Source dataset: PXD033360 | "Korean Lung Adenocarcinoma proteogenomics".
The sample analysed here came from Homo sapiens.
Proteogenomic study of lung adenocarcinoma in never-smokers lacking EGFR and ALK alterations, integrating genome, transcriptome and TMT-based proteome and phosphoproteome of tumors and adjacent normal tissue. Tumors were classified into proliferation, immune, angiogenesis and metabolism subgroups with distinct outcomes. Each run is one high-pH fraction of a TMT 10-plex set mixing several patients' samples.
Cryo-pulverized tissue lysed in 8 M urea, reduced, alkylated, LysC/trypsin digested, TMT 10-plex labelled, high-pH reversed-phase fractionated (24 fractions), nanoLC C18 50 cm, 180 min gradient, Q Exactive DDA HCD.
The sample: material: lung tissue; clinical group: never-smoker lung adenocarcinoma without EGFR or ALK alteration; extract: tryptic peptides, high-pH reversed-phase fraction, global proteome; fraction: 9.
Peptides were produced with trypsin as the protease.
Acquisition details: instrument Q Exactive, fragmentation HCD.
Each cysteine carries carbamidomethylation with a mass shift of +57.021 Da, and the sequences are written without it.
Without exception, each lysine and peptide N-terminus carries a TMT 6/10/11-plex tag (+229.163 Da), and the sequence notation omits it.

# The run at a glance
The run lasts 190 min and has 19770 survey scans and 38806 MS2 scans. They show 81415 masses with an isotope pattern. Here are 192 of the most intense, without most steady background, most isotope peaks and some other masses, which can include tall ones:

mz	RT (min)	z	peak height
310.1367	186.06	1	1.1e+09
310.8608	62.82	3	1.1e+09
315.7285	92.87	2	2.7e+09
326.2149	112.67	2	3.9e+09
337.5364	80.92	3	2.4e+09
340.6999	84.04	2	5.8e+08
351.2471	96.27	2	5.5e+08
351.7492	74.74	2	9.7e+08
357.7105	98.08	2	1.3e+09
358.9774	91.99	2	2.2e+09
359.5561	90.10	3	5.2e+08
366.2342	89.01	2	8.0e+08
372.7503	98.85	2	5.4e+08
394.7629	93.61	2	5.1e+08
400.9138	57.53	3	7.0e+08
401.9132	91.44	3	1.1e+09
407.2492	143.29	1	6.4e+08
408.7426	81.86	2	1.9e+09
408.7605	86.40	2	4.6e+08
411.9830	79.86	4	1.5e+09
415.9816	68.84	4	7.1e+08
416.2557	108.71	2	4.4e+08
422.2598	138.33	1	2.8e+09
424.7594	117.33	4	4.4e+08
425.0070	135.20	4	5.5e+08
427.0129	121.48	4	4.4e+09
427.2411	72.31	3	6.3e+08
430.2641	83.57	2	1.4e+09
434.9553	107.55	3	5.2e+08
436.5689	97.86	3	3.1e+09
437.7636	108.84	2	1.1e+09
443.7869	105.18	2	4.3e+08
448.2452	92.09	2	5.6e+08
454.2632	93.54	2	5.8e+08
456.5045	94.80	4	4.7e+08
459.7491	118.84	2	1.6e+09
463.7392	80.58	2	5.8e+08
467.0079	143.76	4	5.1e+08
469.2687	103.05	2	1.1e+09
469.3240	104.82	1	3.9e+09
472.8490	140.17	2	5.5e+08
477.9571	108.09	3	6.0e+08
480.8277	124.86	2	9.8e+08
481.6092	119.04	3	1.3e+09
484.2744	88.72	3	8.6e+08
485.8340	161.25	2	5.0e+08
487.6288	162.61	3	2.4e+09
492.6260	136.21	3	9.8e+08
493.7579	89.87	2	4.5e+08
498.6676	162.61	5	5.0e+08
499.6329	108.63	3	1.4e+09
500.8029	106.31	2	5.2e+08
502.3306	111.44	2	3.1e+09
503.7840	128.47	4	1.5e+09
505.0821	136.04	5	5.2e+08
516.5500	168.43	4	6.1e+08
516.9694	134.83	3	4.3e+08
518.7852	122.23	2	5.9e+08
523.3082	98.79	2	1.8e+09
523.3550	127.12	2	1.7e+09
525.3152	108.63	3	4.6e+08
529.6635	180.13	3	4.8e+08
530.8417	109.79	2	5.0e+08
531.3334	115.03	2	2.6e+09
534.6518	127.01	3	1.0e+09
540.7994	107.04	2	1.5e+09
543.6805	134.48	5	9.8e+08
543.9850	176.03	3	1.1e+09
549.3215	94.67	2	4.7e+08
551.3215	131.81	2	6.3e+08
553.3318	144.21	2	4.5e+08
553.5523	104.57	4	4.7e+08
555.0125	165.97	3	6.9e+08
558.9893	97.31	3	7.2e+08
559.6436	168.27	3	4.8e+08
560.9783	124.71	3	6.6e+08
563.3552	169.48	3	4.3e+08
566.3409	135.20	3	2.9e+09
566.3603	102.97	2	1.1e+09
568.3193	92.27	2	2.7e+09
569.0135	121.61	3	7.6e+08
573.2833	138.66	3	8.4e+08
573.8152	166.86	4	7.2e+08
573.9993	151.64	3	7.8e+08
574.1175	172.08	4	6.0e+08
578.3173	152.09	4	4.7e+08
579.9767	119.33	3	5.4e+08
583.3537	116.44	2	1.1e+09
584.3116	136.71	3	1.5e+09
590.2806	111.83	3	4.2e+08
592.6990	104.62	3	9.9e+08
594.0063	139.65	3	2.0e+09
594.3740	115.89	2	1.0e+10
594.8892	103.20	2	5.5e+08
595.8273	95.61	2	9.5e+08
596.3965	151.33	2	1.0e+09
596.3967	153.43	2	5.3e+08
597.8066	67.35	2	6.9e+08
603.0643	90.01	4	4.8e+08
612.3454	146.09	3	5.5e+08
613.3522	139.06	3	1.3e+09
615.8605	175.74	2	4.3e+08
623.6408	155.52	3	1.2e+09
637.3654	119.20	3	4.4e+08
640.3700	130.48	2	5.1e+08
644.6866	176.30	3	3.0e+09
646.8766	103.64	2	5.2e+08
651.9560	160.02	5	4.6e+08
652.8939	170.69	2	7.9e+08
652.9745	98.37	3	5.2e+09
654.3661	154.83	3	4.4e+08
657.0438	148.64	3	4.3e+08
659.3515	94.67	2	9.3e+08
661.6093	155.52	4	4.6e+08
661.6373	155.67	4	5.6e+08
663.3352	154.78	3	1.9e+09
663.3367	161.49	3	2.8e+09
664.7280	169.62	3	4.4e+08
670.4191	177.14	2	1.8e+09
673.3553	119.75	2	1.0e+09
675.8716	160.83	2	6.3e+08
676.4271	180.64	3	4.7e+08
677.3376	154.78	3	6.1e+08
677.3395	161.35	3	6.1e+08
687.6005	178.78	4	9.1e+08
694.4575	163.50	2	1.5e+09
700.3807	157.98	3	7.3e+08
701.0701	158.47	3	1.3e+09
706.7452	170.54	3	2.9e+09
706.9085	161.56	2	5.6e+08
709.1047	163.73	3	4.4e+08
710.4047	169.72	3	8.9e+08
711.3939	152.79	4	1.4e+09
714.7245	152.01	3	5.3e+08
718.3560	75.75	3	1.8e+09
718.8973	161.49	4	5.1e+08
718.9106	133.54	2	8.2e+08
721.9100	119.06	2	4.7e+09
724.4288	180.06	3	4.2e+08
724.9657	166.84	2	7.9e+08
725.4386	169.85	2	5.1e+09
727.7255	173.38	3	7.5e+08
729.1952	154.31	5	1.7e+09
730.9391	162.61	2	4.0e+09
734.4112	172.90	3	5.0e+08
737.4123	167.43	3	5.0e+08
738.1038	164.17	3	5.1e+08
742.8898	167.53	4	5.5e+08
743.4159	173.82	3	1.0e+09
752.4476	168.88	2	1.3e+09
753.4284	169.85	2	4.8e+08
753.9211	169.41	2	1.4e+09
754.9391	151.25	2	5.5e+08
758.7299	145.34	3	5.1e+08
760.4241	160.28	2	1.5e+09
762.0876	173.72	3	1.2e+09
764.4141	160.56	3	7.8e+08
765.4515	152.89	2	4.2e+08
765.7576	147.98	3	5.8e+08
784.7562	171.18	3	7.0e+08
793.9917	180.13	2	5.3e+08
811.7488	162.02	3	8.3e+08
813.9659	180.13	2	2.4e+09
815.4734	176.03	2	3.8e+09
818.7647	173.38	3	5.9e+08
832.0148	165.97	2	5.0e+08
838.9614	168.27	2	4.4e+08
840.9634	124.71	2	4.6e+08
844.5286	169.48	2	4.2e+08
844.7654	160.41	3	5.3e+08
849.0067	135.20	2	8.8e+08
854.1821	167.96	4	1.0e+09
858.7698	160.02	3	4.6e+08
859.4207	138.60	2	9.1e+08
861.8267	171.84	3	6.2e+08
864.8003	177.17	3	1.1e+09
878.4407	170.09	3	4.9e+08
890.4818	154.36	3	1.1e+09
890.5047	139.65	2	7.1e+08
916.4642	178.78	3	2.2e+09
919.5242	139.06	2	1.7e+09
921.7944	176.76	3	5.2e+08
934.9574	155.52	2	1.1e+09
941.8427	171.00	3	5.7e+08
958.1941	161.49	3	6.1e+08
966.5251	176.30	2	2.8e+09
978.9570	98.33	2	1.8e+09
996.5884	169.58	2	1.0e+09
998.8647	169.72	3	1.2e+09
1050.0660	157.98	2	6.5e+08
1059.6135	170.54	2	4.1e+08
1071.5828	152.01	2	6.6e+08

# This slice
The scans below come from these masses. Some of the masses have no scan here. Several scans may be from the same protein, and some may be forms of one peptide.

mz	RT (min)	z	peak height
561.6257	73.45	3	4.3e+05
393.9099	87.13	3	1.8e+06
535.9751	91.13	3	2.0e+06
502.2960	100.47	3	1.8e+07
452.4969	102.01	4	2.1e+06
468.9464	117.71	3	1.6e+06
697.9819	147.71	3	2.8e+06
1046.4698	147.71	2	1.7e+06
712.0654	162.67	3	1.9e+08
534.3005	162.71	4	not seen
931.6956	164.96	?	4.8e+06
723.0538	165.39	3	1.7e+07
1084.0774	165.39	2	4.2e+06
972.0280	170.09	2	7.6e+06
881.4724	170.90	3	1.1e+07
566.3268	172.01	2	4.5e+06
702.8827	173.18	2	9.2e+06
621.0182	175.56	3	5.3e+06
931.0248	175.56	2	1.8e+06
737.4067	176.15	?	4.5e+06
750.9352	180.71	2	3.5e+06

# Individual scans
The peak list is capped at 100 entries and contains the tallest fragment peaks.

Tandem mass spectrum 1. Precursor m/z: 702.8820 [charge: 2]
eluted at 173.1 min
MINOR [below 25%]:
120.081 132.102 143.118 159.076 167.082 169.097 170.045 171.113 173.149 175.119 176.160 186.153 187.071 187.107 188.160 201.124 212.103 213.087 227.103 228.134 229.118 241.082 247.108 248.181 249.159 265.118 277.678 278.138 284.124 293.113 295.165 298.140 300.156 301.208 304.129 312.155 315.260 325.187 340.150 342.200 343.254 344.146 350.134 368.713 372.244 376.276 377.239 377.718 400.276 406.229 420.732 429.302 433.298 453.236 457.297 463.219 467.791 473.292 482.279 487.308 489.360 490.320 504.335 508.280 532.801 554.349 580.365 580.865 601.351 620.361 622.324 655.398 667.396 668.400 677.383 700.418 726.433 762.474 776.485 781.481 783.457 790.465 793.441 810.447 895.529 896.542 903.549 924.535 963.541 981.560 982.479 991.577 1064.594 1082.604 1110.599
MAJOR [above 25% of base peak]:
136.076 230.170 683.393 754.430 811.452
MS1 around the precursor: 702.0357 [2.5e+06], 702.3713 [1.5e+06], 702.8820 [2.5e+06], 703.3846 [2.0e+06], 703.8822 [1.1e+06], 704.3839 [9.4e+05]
Ion assignments: 132.102 (y1), 295.165 (y2), 343.254 (b1), 400.276 (b2), 457.297 (b3), 554.349 (b4), 683.393 (b5), 754.430 (b6), 811.452 (b7), 924.535 (b8), 981.560 (b9), 1110.599 (b10), 463.219 (y4-H2O), 793.441 (b7-H2O), 963.541 (b9-H2O), 315.260 (a1), 429.302 (a3), 655.398 (a5), 726.433 (a6), 783.457 (a7), 896.542 (a8), 1082.604 (a10), 143.118 (int. GL-CO), 159.076 (int. GE-CO), 171.113 (int. GL), 187.071 (int. GE), 212.103 (int. GGP), 227.103 (int. PE), 228.134 (int. GLG), 265.118 (int. EY-CO), 284.124 (int. GPE), 293.113 (int. EY), 298.140 (int. PEA), 300.156 (int. LGE), 350.134 (int. GEY), 136.076 (imm(Y)), 230.170 (intact tag)
Proposed sequence: LGGPEAGLGEYL [99%]
From: Ferritin light chain (FTL, P02792)

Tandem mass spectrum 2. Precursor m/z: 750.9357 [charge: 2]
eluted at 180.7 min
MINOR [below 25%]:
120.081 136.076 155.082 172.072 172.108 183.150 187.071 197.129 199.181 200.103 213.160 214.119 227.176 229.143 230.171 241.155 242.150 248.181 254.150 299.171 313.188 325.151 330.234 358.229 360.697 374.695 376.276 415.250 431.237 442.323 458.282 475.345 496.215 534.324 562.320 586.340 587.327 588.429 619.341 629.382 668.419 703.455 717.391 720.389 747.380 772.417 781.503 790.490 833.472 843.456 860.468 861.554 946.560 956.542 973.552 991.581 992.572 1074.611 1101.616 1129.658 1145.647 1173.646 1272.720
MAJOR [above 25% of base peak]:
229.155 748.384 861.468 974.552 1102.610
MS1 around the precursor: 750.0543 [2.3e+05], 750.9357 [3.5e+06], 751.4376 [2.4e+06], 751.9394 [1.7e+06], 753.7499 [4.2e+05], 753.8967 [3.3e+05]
Ion assignments: 229.155 (y2), 358.229 (b1), 415.250 (b2), 562.320 (b3), 619.341 (b4), 748.384 (b5), 861.468 (b6), 974.552 (b7), 1102.610 (b8), 1173.646 (b9), 1272.720 (b10), 843.456 (b6-H2O), 956.542 (b7-H2O), 330.234 (a1), 534.324 (a3), 720.389 (a5), 833.472 (a6), 946.560 (a7), 1074.611 (a8), 1145.647 (a9), 172.108 (int. QA-CO), 187.071 (int. GE), 197.129 (int. VP), 199.181 (int. LL-CO), 200.103 (int. QA), 227.176 (int. LL), 242.150 (int. LQ), 299.171 (int. QAV), 313.188 (int. LQA), 120.081 (imm(F)), 230.171 (intact tag)
Proposed sequence: QGFGELLQAVPL [99%]
From: DNA repair nuclease/redox regulator APEX1 (APEX1, P27695)

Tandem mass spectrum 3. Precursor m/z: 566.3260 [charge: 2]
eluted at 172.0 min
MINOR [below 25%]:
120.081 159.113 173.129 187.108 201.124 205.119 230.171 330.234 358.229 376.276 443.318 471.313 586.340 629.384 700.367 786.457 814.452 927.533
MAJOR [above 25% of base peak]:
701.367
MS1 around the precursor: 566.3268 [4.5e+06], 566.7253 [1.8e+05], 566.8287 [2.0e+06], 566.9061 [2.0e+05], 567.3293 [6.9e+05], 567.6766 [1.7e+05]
Ion assignments: 205.119 (y2), 358.229 (b1), 471.313 (b2), 586.340 (b3), 701.367 (b4), 814.452 (b5), 927.533 (b6), 187.108 (y2-H2O), 330.234 (a1), 443.318 (a2), 786.457 (a5), 173.129 (int. LS-CO), 201.124 (int. LS), 230.171 (intact tag)
Proposed sequence: QIDDILSV [99%]
From: Aldo-keto reductase family 1 member A1 (AKR1A1, P14550)

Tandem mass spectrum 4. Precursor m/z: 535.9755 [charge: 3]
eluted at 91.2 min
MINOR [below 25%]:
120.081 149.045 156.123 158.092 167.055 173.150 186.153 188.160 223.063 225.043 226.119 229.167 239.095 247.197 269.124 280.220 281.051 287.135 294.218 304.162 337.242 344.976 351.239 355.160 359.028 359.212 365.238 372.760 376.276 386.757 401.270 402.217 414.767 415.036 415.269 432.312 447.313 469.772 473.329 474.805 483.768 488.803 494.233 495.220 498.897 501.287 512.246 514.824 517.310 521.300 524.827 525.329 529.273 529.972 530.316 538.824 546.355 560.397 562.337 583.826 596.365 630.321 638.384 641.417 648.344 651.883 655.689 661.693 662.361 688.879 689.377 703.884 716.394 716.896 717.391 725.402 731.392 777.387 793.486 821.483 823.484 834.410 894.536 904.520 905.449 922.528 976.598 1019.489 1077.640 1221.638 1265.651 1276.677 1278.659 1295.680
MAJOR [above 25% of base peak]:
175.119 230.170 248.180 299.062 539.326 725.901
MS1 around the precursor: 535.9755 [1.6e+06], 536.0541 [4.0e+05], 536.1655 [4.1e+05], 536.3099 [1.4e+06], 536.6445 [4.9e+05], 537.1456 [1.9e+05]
Ion assignments: 175.119 (y1), 304.162 (y2), 529.273 (y4), 630.321 (y5), 777.387 (y6), 834.410 (y7), 905.449 (y8), 1019.489 (y9), 294.218 (b1 2+), 351.239 (b2 2+), 386.757 (b3 2+), 415.269 (b4 2+), 976.598 (b5), 488.803 (b5 2+), 1077.640 (b6), 539.326 (b6 2+), 651.883 (b8 2+), 158.092 (y1-NH3), 287.135 (y2-NH3), 512.246 (y4-NH3), 530.316 (b6-H2O 2+), 529.972 (p-H2O 3+), 355.160 (int. PQE), 120.081 (imm(F)), 230.170 (intact tag)
Proposed sequence: KNAGFTPQER [99%]
From: DNA repair nuclease/redox regulator APEX1 (APEX1, P27695)

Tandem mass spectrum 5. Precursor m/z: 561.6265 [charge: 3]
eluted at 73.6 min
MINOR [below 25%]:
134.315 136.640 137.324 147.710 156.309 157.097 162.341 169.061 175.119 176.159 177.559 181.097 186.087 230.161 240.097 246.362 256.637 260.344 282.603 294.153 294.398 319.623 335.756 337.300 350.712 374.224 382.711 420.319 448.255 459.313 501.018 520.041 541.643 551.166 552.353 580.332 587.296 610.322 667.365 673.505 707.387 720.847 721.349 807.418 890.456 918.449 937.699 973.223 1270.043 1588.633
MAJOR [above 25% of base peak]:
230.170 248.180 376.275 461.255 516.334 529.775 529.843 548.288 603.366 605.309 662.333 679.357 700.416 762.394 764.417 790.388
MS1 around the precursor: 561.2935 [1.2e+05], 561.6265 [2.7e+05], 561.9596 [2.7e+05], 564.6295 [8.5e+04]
Ion assignments: 376.275 (y1), 580.332 (y3), 667.365 (y4), 764.417 (y5), 382.711 (y5 2+), 374.224 (b2), 461.255 (b3), 548.288 (b4), 605.309 (b5), 662.333 (b6), 790.388 (b7), 918.449 (b8), 459.313 (y2-CH4SO), 516.334 (y3-CH4SO), 603.366 (y4-CH4SO), 700.416 (y5-CH4SO), 350.712 (y5-CH4SO 2+), 587.296 (b5-H2O), 762.394 (a7), 890.456 (a8), 230.170 (intact tag)
Proposed sequence: SGSSGGQQPSGM[+15.9949]K picked at isotope +1 [99%]
From: MICOS complex subunit MIC25 (CHCHD6, Q9BRQ6)

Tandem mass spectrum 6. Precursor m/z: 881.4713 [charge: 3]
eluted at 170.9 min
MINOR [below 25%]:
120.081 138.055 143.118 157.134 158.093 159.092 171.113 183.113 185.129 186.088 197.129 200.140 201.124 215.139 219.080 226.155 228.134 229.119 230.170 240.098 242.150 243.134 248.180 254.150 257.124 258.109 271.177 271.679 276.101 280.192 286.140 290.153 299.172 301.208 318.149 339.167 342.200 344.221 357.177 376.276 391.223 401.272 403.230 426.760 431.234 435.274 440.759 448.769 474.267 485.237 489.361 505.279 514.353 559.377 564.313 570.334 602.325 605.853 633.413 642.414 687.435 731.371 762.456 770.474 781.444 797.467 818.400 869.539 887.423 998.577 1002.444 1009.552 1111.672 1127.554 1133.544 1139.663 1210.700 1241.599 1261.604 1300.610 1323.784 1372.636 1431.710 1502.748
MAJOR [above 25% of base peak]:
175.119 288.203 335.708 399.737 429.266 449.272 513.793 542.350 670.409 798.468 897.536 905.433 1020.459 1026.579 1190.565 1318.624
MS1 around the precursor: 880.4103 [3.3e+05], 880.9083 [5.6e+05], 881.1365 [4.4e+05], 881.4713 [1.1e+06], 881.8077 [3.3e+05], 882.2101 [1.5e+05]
Ion assignments: 175.119 (y1), 288.203 (y2), 403.230 (y3), 474.267 (y4), 602.325 (y5), 731.371 (y6), 818.400 (y7), 905.433 (y8), 1020.459 (y9), 1133.544 (y10), 1190.565 (y11), 1261.604 (y12), 1318.624 (y13), 1431.710 (y14), 1502.748 (y15), 301.208 (b1), 429.266 (b2), 542.350 (b3), 670.409 (b4), 798.468 (b5), 897.536 (b6), 1026.579 (b7), 1139.663 (b8), 1210.700 (b9), 1323.784 (b10), 158.093 (y1-NH3), 271.177 (y2-NH3), 887.423 (y8-H2O), 1002.444 (y9-H2O), 1300.610 (y13-H2O), 781.444 (b5-NH3), 1009.552 (b7-NH3), 401.272 (a2), 514.353 (a3), 642.414 (a4), 770.474 (a5), 869.539 (a6), 998.577 (a7), 1111.672 (a8), 143.118 (int. LG-CO), 157.134 (int. LA-CO), 171.113 (int. LG), 185.129 (int. LA), 186.088 (int. GAG), 200.140 (int. QV-CO), 201.124 (int. VE-CO), 215.139 (int. EL-CO), 228.134 (int. QV), 229.119 (int. VE), 240.098 (int. EQ-H2O), 242.150 (int. QL), 243.134 (int. EL), 257.124 (int. QQ), 258.109 (int. EQ), 286.140 (int. GLD), 299.172 (int. LGAG), 339.167 (int. QVE-H2O), 342.200 (int. VEL), 357.177 (int. QVE), 485.237 (int. QQVE), 230.170 (intact tag)
Proposed sequence: AQLQQVELALGAGLDSSEQADLR picked at isotope +1 [99%]
From: Zinc finger CCCH-type with G patch domain-containing protein (ZGPAT, Q8N5A5)

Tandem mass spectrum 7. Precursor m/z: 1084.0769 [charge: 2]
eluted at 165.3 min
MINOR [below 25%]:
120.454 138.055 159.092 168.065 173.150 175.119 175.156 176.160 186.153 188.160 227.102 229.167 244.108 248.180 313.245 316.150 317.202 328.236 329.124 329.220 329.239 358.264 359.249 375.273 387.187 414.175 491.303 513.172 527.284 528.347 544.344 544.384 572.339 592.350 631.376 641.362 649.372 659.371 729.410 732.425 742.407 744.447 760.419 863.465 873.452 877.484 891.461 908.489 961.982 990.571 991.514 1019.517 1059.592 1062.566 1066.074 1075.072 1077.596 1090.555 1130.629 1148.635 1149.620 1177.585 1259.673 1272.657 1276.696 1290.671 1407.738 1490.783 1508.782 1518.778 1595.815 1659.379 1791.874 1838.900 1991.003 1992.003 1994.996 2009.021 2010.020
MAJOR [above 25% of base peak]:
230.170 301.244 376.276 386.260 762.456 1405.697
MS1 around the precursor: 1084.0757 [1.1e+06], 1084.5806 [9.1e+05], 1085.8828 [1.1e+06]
Ion assignments: 376.276 (y1), 491.303 (y2), 592.350 (y3), 649.372 (y4), 762.456 (y5), 877.484 (y6), 990.571 (y7), 1077.596 (y8), 1148.635 (y9), 1276.696 (y10), 1407.738 (y11), 1508.782 (y12), 1595.815 (y13), 1838.900 (y15), 329.239 (b1), 386.260 (b2), 572.339 (b3), 659.371 (b4), 760.419 (b5), 891.461 (b6), 1019.517 (b7), 1090.555 (b8), 1177.585 (b9), 1290.671 (b10), 1405.697 (b11), 1518.778 (b12), 1791.874 (b15), 359.249 (y1-NH3), 744.447 (y5-H2O), 1059.592 (y8-H2O), 1130.629 (y9-H2O), 1259.673 (y10-NH3), 1490.783 (y12-H2O), 641.362 (b4-H2O), 742.407 (b5-H2O), 873.452 (b6-H2O), 1272.657 (b10-H2O), 301.244 (a1), 358.264 (a2), 544.344 (a3), 631.376 (a4), 732.425 (a5), 863.465 (a6), 1062.566 (a8), 1075.072 (p-H2O 2+), 244.108 (int. GW), 316.150 (int. SLD), 387.187 (int. ASLD), 159.092 (imm(W)), 230.170 (intact tag)
Proposed sequence: VGWSTMQASLDLGTDK [99%]
From: ATP-dependent RNA helicase DDX1 (DDX1, Q92499)

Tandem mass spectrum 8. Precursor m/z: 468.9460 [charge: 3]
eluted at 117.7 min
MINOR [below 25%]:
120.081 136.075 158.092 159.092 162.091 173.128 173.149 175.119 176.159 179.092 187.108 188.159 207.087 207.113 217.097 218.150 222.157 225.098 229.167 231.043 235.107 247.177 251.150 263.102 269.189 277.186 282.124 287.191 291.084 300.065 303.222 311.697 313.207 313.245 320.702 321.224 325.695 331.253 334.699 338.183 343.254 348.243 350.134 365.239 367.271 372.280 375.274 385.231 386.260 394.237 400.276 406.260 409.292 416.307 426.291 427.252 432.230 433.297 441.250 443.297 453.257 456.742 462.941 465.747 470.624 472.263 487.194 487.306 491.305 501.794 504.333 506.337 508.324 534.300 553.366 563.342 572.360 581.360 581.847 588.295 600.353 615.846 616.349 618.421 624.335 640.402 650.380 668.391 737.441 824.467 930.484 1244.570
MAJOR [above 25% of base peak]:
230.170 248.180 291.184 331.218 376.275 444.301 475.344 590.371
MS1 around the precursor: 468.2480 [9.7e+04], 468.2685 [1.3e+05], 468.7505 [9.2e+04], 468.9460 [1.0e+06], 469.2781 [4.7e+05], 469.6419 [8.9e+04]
Ion assignments: 376.275 (y1), 475.344 (y2), 590.371 (y3), 737.441 (y4), 824.467 (y5), 331.218 (b1), 444.301 (b2), 581.360 (b3), 291.184 (b3 2+), 668.391 (b4), 334.699 (b4 2+), 930.484 (b6), 465.747 (b6 2+), 572.360 (y3-H2O), 472.263 (y6-H2O 2+), 426.291 (b2-H2O), 650.380 (b4-H2O), 325.695 (b4-H2O 2+), 456.742 (b6-H2O 2+), 303.222 (a1), 416.307 (a2), 553.366 (a3), 640.402 (a4), 462.941 (p-H2O 3+), 207.087 (int. HS-H2O), 207.113 (int. SF-CO), 217.097 (int. SF-H2O), 225.098 (int. HS), 235.107 (int. SF), 251.150 (int. LH), 263.102 (int. FD), 338.183 (int. LHS), 350.134 (int. SFD), 487.194 (int. HSFD), 120.081 (imm(F)), 230.170 (intact tag)
Proposed sequence: TLHSFDVK [99%]
From: ATP-dependent RNA helicase DDX1 (DDX1, Q92499)

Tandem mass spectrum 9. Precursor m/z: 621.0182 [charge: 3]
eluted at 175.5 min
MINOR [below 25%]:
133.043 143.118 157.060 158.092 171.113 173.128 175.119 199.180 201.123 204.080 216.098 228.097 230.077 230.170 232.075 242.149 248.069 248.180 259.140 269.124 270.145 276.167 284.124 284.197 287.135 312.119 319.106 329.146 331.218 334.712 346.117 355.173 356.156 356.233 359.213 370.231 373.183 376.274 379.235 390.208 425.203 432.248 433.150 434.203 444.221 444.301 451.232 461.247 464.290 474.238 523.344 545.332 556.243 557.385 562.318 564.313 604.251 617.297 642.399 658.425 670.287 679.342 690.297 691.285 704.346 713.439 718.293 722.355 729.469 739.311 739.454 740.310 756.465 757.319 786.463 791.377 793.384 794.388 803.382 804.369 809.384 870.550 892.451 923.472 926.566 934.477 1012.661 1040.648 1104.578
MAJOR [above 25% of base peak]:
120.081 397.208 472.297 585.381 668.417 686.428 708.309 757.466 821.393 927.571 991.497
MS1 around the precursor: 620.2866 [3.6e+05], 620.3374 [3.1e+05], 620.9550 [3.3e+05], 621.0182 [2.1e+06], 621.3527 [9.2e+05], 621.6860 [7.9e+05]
Ion assignments: 175.119 (y1), 276.167 (y2), 390.208 (y3), 461.247 (y4), 708.309 (y6), 821.393 (y7), 934.477 (y8), 991.497 (y9), 1104.578 (y10), 359.213 (b1), 472.297 (b2), 585.381 (b3), 686.428 (b4), 757.466 (b5), 870.550 (b6), 927.571 (b7), 1040.648 (b8), 158.092 (y1-NH3), 259.140 (y2-NH3), 373.183 (y3-NH3), 444.221 (y4-NH3), 604.251 (y5-NH3), 690.297 (y6-H2O), 691.285 (y6-NH3), 803.382 (y7-H2O), 804.369 (y7-NH3), 668.417 (b4-H2O), 739.454 (b5-H2O), 331.218 (a1), 444.301 (a2), 557.385 (a3), 729.469 (a5), 1012.661 (a8), 143.118 (int. LG-CO), 171.113 (int. LG), 173.128 (int. LS-CO), 201.123 (int. LS), 204.080 (int. CA-CO), 216.098 (int. NT), 232.075 (int. CA), 242.149 (int. ALG), 248.069 (int. SC), 269.124 (int. ANT-H2O), 284.197 (int. LGL), 287.135 (int. ANT), 319.106 (int. SCA), 346.117 (int. CAN), 433.150 (int. SCAN), 474.238 (int. LLSC), 133.043 (imm(C(cam))), 230.170 (intact tag)
Proposed sequence: EILTALGLLSCANTR [99%]
From: ATP-binding cassette sub-family G member 1 (ABCG1, P45844)

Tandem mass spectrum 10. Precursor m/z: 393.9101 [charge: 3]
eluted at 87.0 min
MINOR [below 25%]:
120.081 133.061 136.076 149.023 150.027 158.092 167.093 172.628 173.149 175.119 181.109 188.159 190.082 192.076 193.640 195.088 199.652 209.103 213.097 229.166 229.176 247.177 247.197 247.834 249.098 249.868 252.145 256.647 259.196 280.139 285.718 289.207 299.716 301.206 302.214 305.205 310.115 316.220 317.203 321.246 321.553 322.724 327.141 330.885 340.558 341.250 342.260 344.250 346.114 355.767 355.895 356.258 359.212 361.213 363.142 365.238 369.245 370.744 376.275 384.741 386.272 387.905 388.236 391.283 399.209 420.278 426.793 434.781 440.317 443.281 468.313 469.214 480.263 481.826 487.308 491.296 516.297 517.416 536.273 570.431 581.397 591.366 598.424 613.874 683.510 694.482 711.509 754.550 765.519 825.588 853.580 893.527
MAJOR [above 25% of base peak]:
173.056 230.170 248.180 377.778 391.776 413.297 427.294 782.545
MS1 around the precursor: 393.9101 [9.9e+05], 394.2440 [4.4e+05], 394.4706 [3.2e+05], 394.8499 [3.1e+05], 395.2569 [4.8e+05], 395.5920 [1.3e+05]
Ion assignments: 133.061 (y1), 190.082 (y2), 327.141 (y3), 469.214 (y5), 386.272 (b1), 193.640 (b1 2+), 598.424 (b3), 299.716 (b3 2+), 711.509 (b4), 356.258 (b4 2+), 782.545 (b5), 391.776 (b5 2+), 853.580 (b6), 427.294 (b6 2+), 173.056 (y2-NH3), 310.115 (y3-NH3), 468.313 (b2-NH3), 581.397 (b3-NH3), 694.482 (b4-NH3), 765.519 (b5-NH3), 487.308 (b7-NH3 2+), 570.431 (a3), 683.510 (a4), 754.550 (a5), 825.588 (a6), 387.905 (p-H2O 3+), 388.236 (p-NH3 3+), 167.093 (int. HG-CO), 181.109 (int. AH-CO), 195.088 (int. HG), 209.103 (int. AH), 280.139 (int. AAH), 230.170 (intact tag)
Proposed sequence: RVLIAAHGN [99%]
From: Phosphoglycerate mutase 1 (PGAM1, P18669) (or a close relative)

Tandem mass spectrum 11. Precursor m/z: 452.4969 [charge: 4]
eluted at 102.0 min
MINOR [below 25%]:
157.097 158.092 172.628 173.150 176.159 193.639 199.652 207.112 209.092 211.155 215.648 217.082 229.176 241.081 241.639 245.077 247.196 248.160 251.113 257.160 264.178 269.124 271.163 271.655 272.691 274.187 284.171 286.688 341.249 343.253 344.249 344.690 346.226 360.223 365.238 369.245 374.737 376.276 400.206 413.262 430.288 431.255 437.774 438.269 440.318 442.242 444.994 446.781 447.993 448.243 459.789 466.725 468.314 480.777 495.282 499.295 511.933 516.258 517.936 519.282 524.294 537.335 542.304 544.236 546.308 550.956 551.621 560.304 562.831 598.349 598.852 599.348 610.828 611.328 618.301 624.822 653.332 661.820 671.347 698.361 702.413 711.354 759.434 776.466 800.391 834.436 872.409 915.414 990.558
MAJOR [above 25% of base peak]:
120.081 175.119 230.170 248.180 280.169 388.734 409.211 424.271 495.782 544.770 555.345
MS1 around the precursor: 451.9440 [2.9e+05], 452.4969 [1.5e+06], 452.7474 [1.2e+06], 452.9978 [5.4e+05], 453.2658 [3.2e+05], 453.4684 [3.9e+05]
Ion assignments: 175.119 (y1), 274.187 (y2), 430.288 (y3), 215.648 (y3 2+), 280.169 (y4 2+), 344.690 (y5 2+), 409.211 (y6 2+), 466.725 (y7 2+), 516.258 (y8 2+), 544.770 (y9 2+), 618.301 (y10 2+), 661.820 (y11 2+), 711.354 (y12 2+), 193.639 (b1 2+), 286.688 (b3 2+), 360.223 (b4 2+), 776.466 (b5), 388.734 (b5 2+), 438.269 (b6 2+), 990.558 (b7), 495.782 (b7 2+), 560.304 (b8 2+), 624.822 (b9 2+), 511.933 (b11 3+), 158.092 (y1-NH3), 257.160 (y2-NH3), 413.262 (y3-NH3), 542.304 (y4-NH3), 271.163 (y4-H2O 2+), 271.655 (y4-NH3 2+), 671.347 (y5-NH3), 800.391 (y6-NH3), 400.206 (y6-H2O 2+), 915.414 (y7-NH3), 468.314 (b2-NH3), 555.345 (b3-NH3), 702.413 (b4-NH3), 759.434 (b5-NH3), 447.993 (p-H2O 4+), 448.243 (p-NH3 4+), 157.097 (int. GV), 217.082 (int. DE-CO), 245.077 (int. DE), 544.236 (int. EEER), 120.081 (imm(F)), 230.170 (intact tag)
Proposed sequence: RVSFGVDEEERVR [99%]
From: MICOS complex subunit MIC25 (CHCHD6, Q9BRQ6)

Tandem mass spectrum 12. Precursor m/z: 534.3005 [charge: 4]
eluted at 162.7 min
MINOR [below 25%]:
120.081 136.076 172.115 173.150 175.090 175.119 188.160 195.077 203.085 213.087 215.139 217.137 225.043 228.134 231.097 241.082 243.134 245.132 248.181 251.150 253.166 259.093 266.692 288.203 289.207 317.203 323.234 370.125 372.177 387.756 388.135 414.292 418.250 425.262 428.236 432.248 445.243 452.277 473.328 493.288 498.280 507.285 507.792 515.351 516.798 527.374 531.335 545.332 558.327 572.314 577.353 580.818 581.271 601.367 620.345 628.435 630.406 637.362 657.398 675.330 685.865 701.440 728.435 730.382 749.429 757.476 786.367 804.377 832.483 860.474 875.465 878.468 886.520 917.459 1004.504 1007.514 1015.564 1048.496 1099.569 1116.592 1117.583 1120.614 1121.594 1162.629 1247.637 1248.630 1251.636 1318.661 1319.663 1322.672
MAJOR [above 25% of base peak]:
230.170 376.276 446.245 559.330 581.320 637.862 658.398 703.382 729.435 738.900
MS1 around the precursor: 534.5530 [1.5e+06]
Ion assignments: 376.276 (y1), 266.692 (y2 2+), 323.234 (y3 2+), 387.756 (y4 2+), 452.277 (y5 2+), 516.798 (y6 2+), 581.320 (y7 2+), 637.862 (y8 2+), 703.382 (y9 2+), 738.900 (y10 2+), 317.203 (b1), 446.245 (b2), 559.330 (b3), 658.398 (b4), 729.435 (b5), 860.474 (b6), 515.351 (y2-NH3), 628.435 (y3-NH3), 757.476 (y4-NH3), 886.520 (y5-NH3), 1015.564 (y6-NH3), 507.792 (y6-H2O 2+), 572.314 (y7-H2O 2+), 730.382 (y10-NH3 2+), 428.236 (b2-H2O), 289.207 (a1), 418.250 (a2), 531.335 (a3), 630.406 (a4), 701.440 (a5), 832.483 (a6), 175.090 (int. AM-CO), 203.085 (int. AM), 215.139 (int. EL-CO), 217.137 (int. ML-CO), 231.097 (int. EE-CO), 241.082 (int. EE-H2O), 243.134 (int. EL), 245.132 (int. ML), 259.093 (int. EE), 370.125 (int. EEE-H2O), 372.177 (int. LEE), 388.135 (int. EEE), 230.170 (intact tag)
Proposed sequence: SELVAMLEEEELRK [99%]
From: ADP-ribosylation factor-like protein 1 (ARL1, P40616)

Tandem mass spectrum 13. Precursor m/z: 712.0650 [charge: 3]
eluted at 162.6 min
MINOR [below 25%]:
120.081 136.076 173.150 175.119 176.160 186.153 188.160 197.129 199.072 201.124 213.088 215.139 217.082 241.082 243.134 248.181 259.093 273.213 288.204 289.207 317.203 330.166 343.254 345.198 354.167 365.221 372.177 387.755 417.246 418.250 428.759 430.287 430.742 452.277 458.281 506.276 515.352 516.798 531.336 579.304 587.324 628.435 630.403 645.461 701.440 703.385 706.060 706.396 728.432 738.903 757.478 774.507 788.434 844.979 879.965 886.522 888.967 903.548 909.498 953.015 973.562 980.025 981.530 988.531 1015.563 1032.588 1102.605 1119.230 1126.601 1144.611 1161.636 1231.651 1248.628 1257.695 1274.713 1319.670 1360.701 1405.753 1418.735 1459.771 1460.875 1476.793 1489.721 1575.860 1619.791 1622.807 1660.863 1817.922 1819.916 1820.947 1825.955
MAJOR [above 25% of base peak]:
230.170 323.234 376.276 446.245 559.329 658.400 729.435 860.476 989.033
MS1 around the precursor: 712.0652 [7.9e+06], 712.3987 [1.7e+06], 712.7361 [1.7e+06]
The same neutral mass as scan 12, in a different charge state and at about the same time. Recurring here: that scan's b6, y1, y3 2+, y4 2+, y5 2+, y6 2+, y9 2+ and y10 2+.
Ion assignments: 376.276 (y1), 645.461 (y3), 323.234 (y3 2+), 774.507 (y4), 387.755 (y4 2+), 903.548 (y5), 452.277 (y5 2+), 1032.588 (y6), 516.798 (y6 2+), 1161.636 (y7), 1274.713 (y8), 1405.753 (y9), 703.385 (y9 2+), 1476.793 (y10), 738.903 (y10 2+), 1575.860 (y11), 788.434 (y11 2+), 844.979 (y12 2+), 909.498 (y13 2+), 317.203 (b1), 446.245 (b2), 559.329 (b3), 658.400 (b4), 729.435 (b5), 860.476 (b6), 973.562 (b7), 1102.605 (b8), 1231.651 (b9), 1360.701 (b10), 1489.721 (b11), 879.965 (b13 2+), 515.352 (y2-NH3), 628.435 (y3-NH3), 757.478 (y4-NH3), 886.522 (y5-NH3), 1015.563 (y6-NH3), 1144.611 (y7-NH3), 1257.695 (y8-NH3), 1459.771 (y10-NH3), 289.207 (a1), 418.250 (a2), 531.336 (a3), 630.403 (a4), 701.440 (a5), 706.060 (p-H2O 3+), 706.396 (p-NH3 3+), 215.139 (int. EL-CO), 241.082 (int. EE-H2O), 243.134 (int. EL), 259.093 (int. EE), 354.167 (int. LEE-H2O), 372.177 (int. LEE), 230.170 (intact tag)
Proposed sequence: SELVAMLEEEELRK [99%]
From: ADP-ribosylation factor-like protein 1 (ARL1, P40616)

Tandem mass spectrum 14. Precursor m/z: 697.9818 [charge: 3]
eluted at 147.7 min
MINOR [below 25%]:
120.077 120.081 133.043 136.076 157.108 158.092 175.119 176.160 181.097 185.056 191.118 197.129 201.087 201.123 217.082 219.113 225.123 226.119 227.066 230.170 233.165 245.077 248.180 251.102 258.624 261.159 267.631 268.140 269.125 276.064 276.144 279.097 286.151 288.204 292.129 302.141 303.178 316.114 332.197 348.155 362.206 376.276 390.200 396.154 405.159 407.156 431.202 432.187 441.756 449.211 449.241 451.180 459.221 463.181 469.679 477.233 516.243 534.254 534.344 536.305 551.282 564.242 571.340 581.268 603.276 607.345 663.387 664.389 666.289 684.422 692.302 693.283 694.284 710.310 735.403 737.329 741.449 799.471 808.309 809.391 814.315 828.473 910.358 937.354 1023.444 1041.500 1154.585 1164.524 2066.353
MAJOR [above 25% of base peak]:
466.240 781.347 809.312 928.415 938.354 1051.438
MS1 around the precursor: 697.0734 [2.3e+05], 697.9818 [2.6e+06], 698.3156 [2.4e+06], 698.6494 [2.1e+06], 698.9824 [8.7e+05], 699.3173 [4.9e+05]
Ion assignments: 175.119 (y1), 303.178 (y2), 466.240 (y3), 581.268 (y4), 710.310 (y5), 781.347 (y6), 928.415 (y7), 1041.500 (y8), 1154.585 (y9), 390.200 (b1), 477.233 (b2), 534.254 (b3), 694.284 (b4), 809.312 (b5), 938.354 (b6), 1051.438 (b7), 1164.524 (b8), 157.108 (y1-H2O), 158.092 (y1-NH3), 286.151 (y2-NH3), 449.211 (y3-NH3), 564.242 (y4-NH3), 693.283 (y5-NH3), 459.221 (b2-H2O), 516.243 (b3-H2O), 362.206 (a1), 449.241 (a2), 666.289 (a4), 910.358 (a6), 1023.444 (a7), 692.302 (p-NH3 3+), 191.118 (int. FA-CO), 201.087 (int. AE), 217.082 (int. DE-CO), 219.113 (int. FA), 227.066 (int. DE-H2O), 233.165 (int. IF-CO), 245.077 (int. DE), 251.102 (int. DY-CO), 261.159 (int. IF), 276.064 (int. CD), 279.097 (int. DY), 292.129 (int. YQ), 316.114 (int. AED), 332.197 (int. IFA), 348.155 (int. FAE), 407.156 (int. DYQ), 463.181 (int. FAED), 120.081 (imm(F)), 133.043 (imm(C(cam))), 136.076 (imm(Y)), 230.170 (intact tag)
Proposed sequence: CSGCDEIIFAEDYQR [99%]
From: LIM and cysteine-rich domains protein 1 (LMCD1, Q9NZU5)

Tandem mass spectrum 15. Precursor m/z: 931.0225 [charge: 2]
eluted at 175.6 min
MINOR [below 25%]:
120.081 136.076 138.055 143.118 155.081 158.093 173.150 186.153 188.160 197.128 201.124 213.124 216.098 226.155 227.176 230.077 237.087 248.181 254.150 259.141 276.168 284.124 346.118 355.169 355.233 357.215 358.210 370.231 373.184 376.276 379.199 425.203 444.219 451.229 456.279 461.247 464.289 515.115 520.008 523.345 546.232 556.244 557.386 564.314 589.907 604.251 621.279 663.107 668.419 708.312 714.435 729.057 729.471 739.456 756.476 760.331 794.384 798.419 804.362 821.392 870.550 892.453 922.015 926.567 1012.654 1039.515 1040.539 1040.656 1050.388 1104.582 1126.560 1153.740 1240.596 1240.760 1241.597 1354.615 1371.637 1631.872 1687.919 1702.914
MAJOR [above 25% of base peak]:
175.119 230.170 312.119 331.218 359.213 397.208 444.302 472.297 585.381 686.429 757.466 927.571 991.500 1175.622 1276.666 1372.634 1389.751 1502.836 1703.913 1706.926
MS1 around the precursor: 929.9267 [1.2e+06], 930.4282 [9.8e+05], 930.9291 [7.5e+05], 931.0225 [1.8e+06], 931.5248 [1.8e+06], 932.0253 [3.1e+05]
Same neutral mass as scan 9, at another charge and at about the same time. Shared peaks include scan 9's b8, y1, y2, y4, y6, y7, y9 and y10.
Ion assignments: 175.119 (y1), 276.168 (y2), 461.247 (y4), 621.279 (y5), 708.312 (y6), 821.392 (y7), 991.500 (y9), 1104.582 (y10), 1175.622 (y11), 1276.666 (y12), 1389.751 (y13), 1502.836 (y14), 359.213 (b1), 472.297 (b2), 585.381 (b3), 686.429 (b4), 757.466 (b5), 870.550 (b6), 927.571 (b7), 1040.656 (b8), 1153.740 (b9), 158.093 (y1-NH3), 259.141 (y2-NH3), 373.184 (y3-NH3), 444.219 (y4-NH3), 604.251 (y5-NH3), 804.362 (y7-NH3), 668.419 (b4-H2O), 739.456 (b5-H2O), 331.218 (a1), 444.302 (a2), 557.386 (a3), 729.471 (a5), 1012.654 (a8), 922.015 (p-H2O 2+), 201.124 (int. LS), 216.098 (int. NT), 227.176 (int. IL), 346.118 (int. CAN), 355.233 (int. ALGL), 230.170 (intact tag)
Proposed sequence: EILTALGLLSCANTR [99%]
From: ATP-binding cassette sub-family G member 1 (ABCG1, P45844)

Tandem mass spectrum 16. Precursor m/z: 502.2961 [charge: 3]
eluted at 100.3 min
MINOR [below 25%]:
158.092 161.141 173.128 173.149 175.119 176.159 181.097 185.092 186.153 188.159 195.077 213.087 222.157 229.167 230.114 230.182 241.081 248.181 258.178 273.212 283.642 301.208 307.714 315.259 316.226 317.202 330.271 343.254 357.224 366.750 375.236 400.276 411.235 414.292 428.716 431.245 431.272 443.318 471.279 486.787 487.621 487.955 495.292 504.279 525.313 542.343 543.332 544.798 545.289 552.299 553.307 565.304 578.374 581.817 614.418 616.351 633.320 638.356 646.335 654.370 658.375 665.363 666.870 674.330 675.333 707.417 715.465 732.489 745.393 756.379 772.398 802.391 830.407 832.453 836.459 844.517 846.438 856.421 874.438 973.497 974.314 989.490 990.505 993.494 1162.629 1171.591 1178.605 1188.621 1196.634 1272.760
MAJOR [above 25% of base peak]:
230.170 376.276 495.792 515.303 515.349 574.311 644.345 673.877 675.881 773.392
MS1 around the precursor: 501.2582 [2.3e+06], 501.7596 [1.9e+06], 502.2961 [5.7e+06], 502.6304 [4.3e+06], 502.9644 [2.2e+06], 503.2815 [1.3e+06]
Ion assignments: 376.276 (y1), 316.226 (y3 2+), 732.489 (y4), 366.750 (y4 2+), 431.272 (y5 2+), 495.792 (y6 2+), 553.307 (y7 2+), 1162.629 (y8), 581.817 (y8 2+), 343.254 (b1), 400.276 (b2), 515.303 (b3), 644.345 (b4), 773.392 (b5), 874.438 (b6), 973.497 (b7), 565.304 (b8 2+), 515.349 (y2-NH3), 258.178 (y2-NH3 2+), 614.418 (y3-NH3), 307.714 (y3-NH3 2+), 715.465 (y4-NH3), 844.517 (y5-NH3), 486.787 (y6-H2O 2+), 544.798 (y7-NH3 2+), 856.421 (b6-H2O), 315.259 (a1), 616.351 (a4), 745.393 (a5), 846.438 (a6), 357.224 (int. TVR), 230.170 (intact tag)
Proposed sequence: LGDEETVRK [99%]
From: Phosphoglycerate mutase 1 (PGAM1, P18669) (or a close relative)

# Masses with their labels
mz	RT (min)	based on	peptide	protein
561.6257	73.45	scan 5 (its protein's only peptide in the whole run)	SGSSGGQQPSGM[+15.9949]K picked at isotope +1	CHCHD6 (rests on one peptide)
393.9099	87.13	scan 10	RVLIAAHGN	PGAM1 (or a close relative)
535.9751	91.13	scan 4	KNAGFTPQER	APEX1
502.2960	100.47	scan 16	LGDEETVRK	PGAM1 (or a close relative)
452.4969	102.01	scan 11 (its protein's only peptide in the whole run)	RVSFGVDEEERVR	CHCHD6 (rests on one peptide)
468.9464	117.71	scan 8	TLHSFDVK	DDX1
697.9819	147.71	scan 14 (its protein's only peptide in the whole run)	CSGCDEIIFAEDYQR	LMCD1 (rests on one peptide)
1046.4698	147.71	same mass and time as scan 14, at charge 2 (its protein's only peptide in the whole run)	CSGCDEIIFAEDYQR	LMCD1 (rests on one peptide)
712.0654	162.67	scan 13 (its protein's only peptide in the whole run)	SELVAMLEEEELRK	ARL1 (rests on one peptide)
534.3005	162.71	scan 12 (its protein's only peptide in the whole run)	SELVAMLEEEELRK	ARL1 (rests on one peptide)
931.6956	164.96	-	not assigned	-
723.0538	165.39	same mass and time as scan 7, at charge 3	VGWSTMQASLDLGTDK	DDX1
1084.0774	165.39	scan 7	VGWSTMQASLDLGTDK	DDX1
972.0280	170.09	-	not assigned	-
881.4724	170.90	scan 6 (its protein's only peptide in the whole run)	AQLQQVELALGAGLDSSEQADLR picked at isotope +1	ZGPAT (rests on one peptide)
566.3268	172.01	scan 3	QIDDILSV	AKR1A1
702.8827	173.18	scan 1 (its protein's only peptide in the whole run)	LGGPEAGLGEYL	FTL (rests on one peptide)
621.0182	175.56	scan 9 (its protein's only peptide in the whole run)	EILTALGLLSCANTR	ABCG1 (rests on one peptide)
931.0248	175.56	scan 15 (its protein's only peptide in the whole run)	EILTALGLLSCANTR	ABCG1 (rests on one peptide)
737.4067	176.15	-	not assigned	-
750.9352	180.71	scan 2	QGFGELLQAVPL	APEX1

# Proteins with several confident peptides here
- Scans 2 and 4: 2 peptides of DNA repair nuclease/redox regulator APEX1 (APEX1, P27695). These scans cover residues 228-249 of its 318 residues.
- Scans 5 and 11: 2 peptides of MICOS complex subunit MIC25 (CHCHD6, Q9BRQ6). These scans cover residues 11-23 and 72-84 of its 235 residues.
- Scans 7 and 8: 2 peptides of ATP-dependent RNA helicase DDX1 (DDX1, Q92499). These scans cover residues 147-162 and 409-416 of its 740 residues.
- Scans 10 and 16: 2 peptides of Phosphoglycerate mutase 1 (PGAM1, P18669). These scans cover residues 180-188 and 233-241 of its 254 residues. Each could also come from a close relative.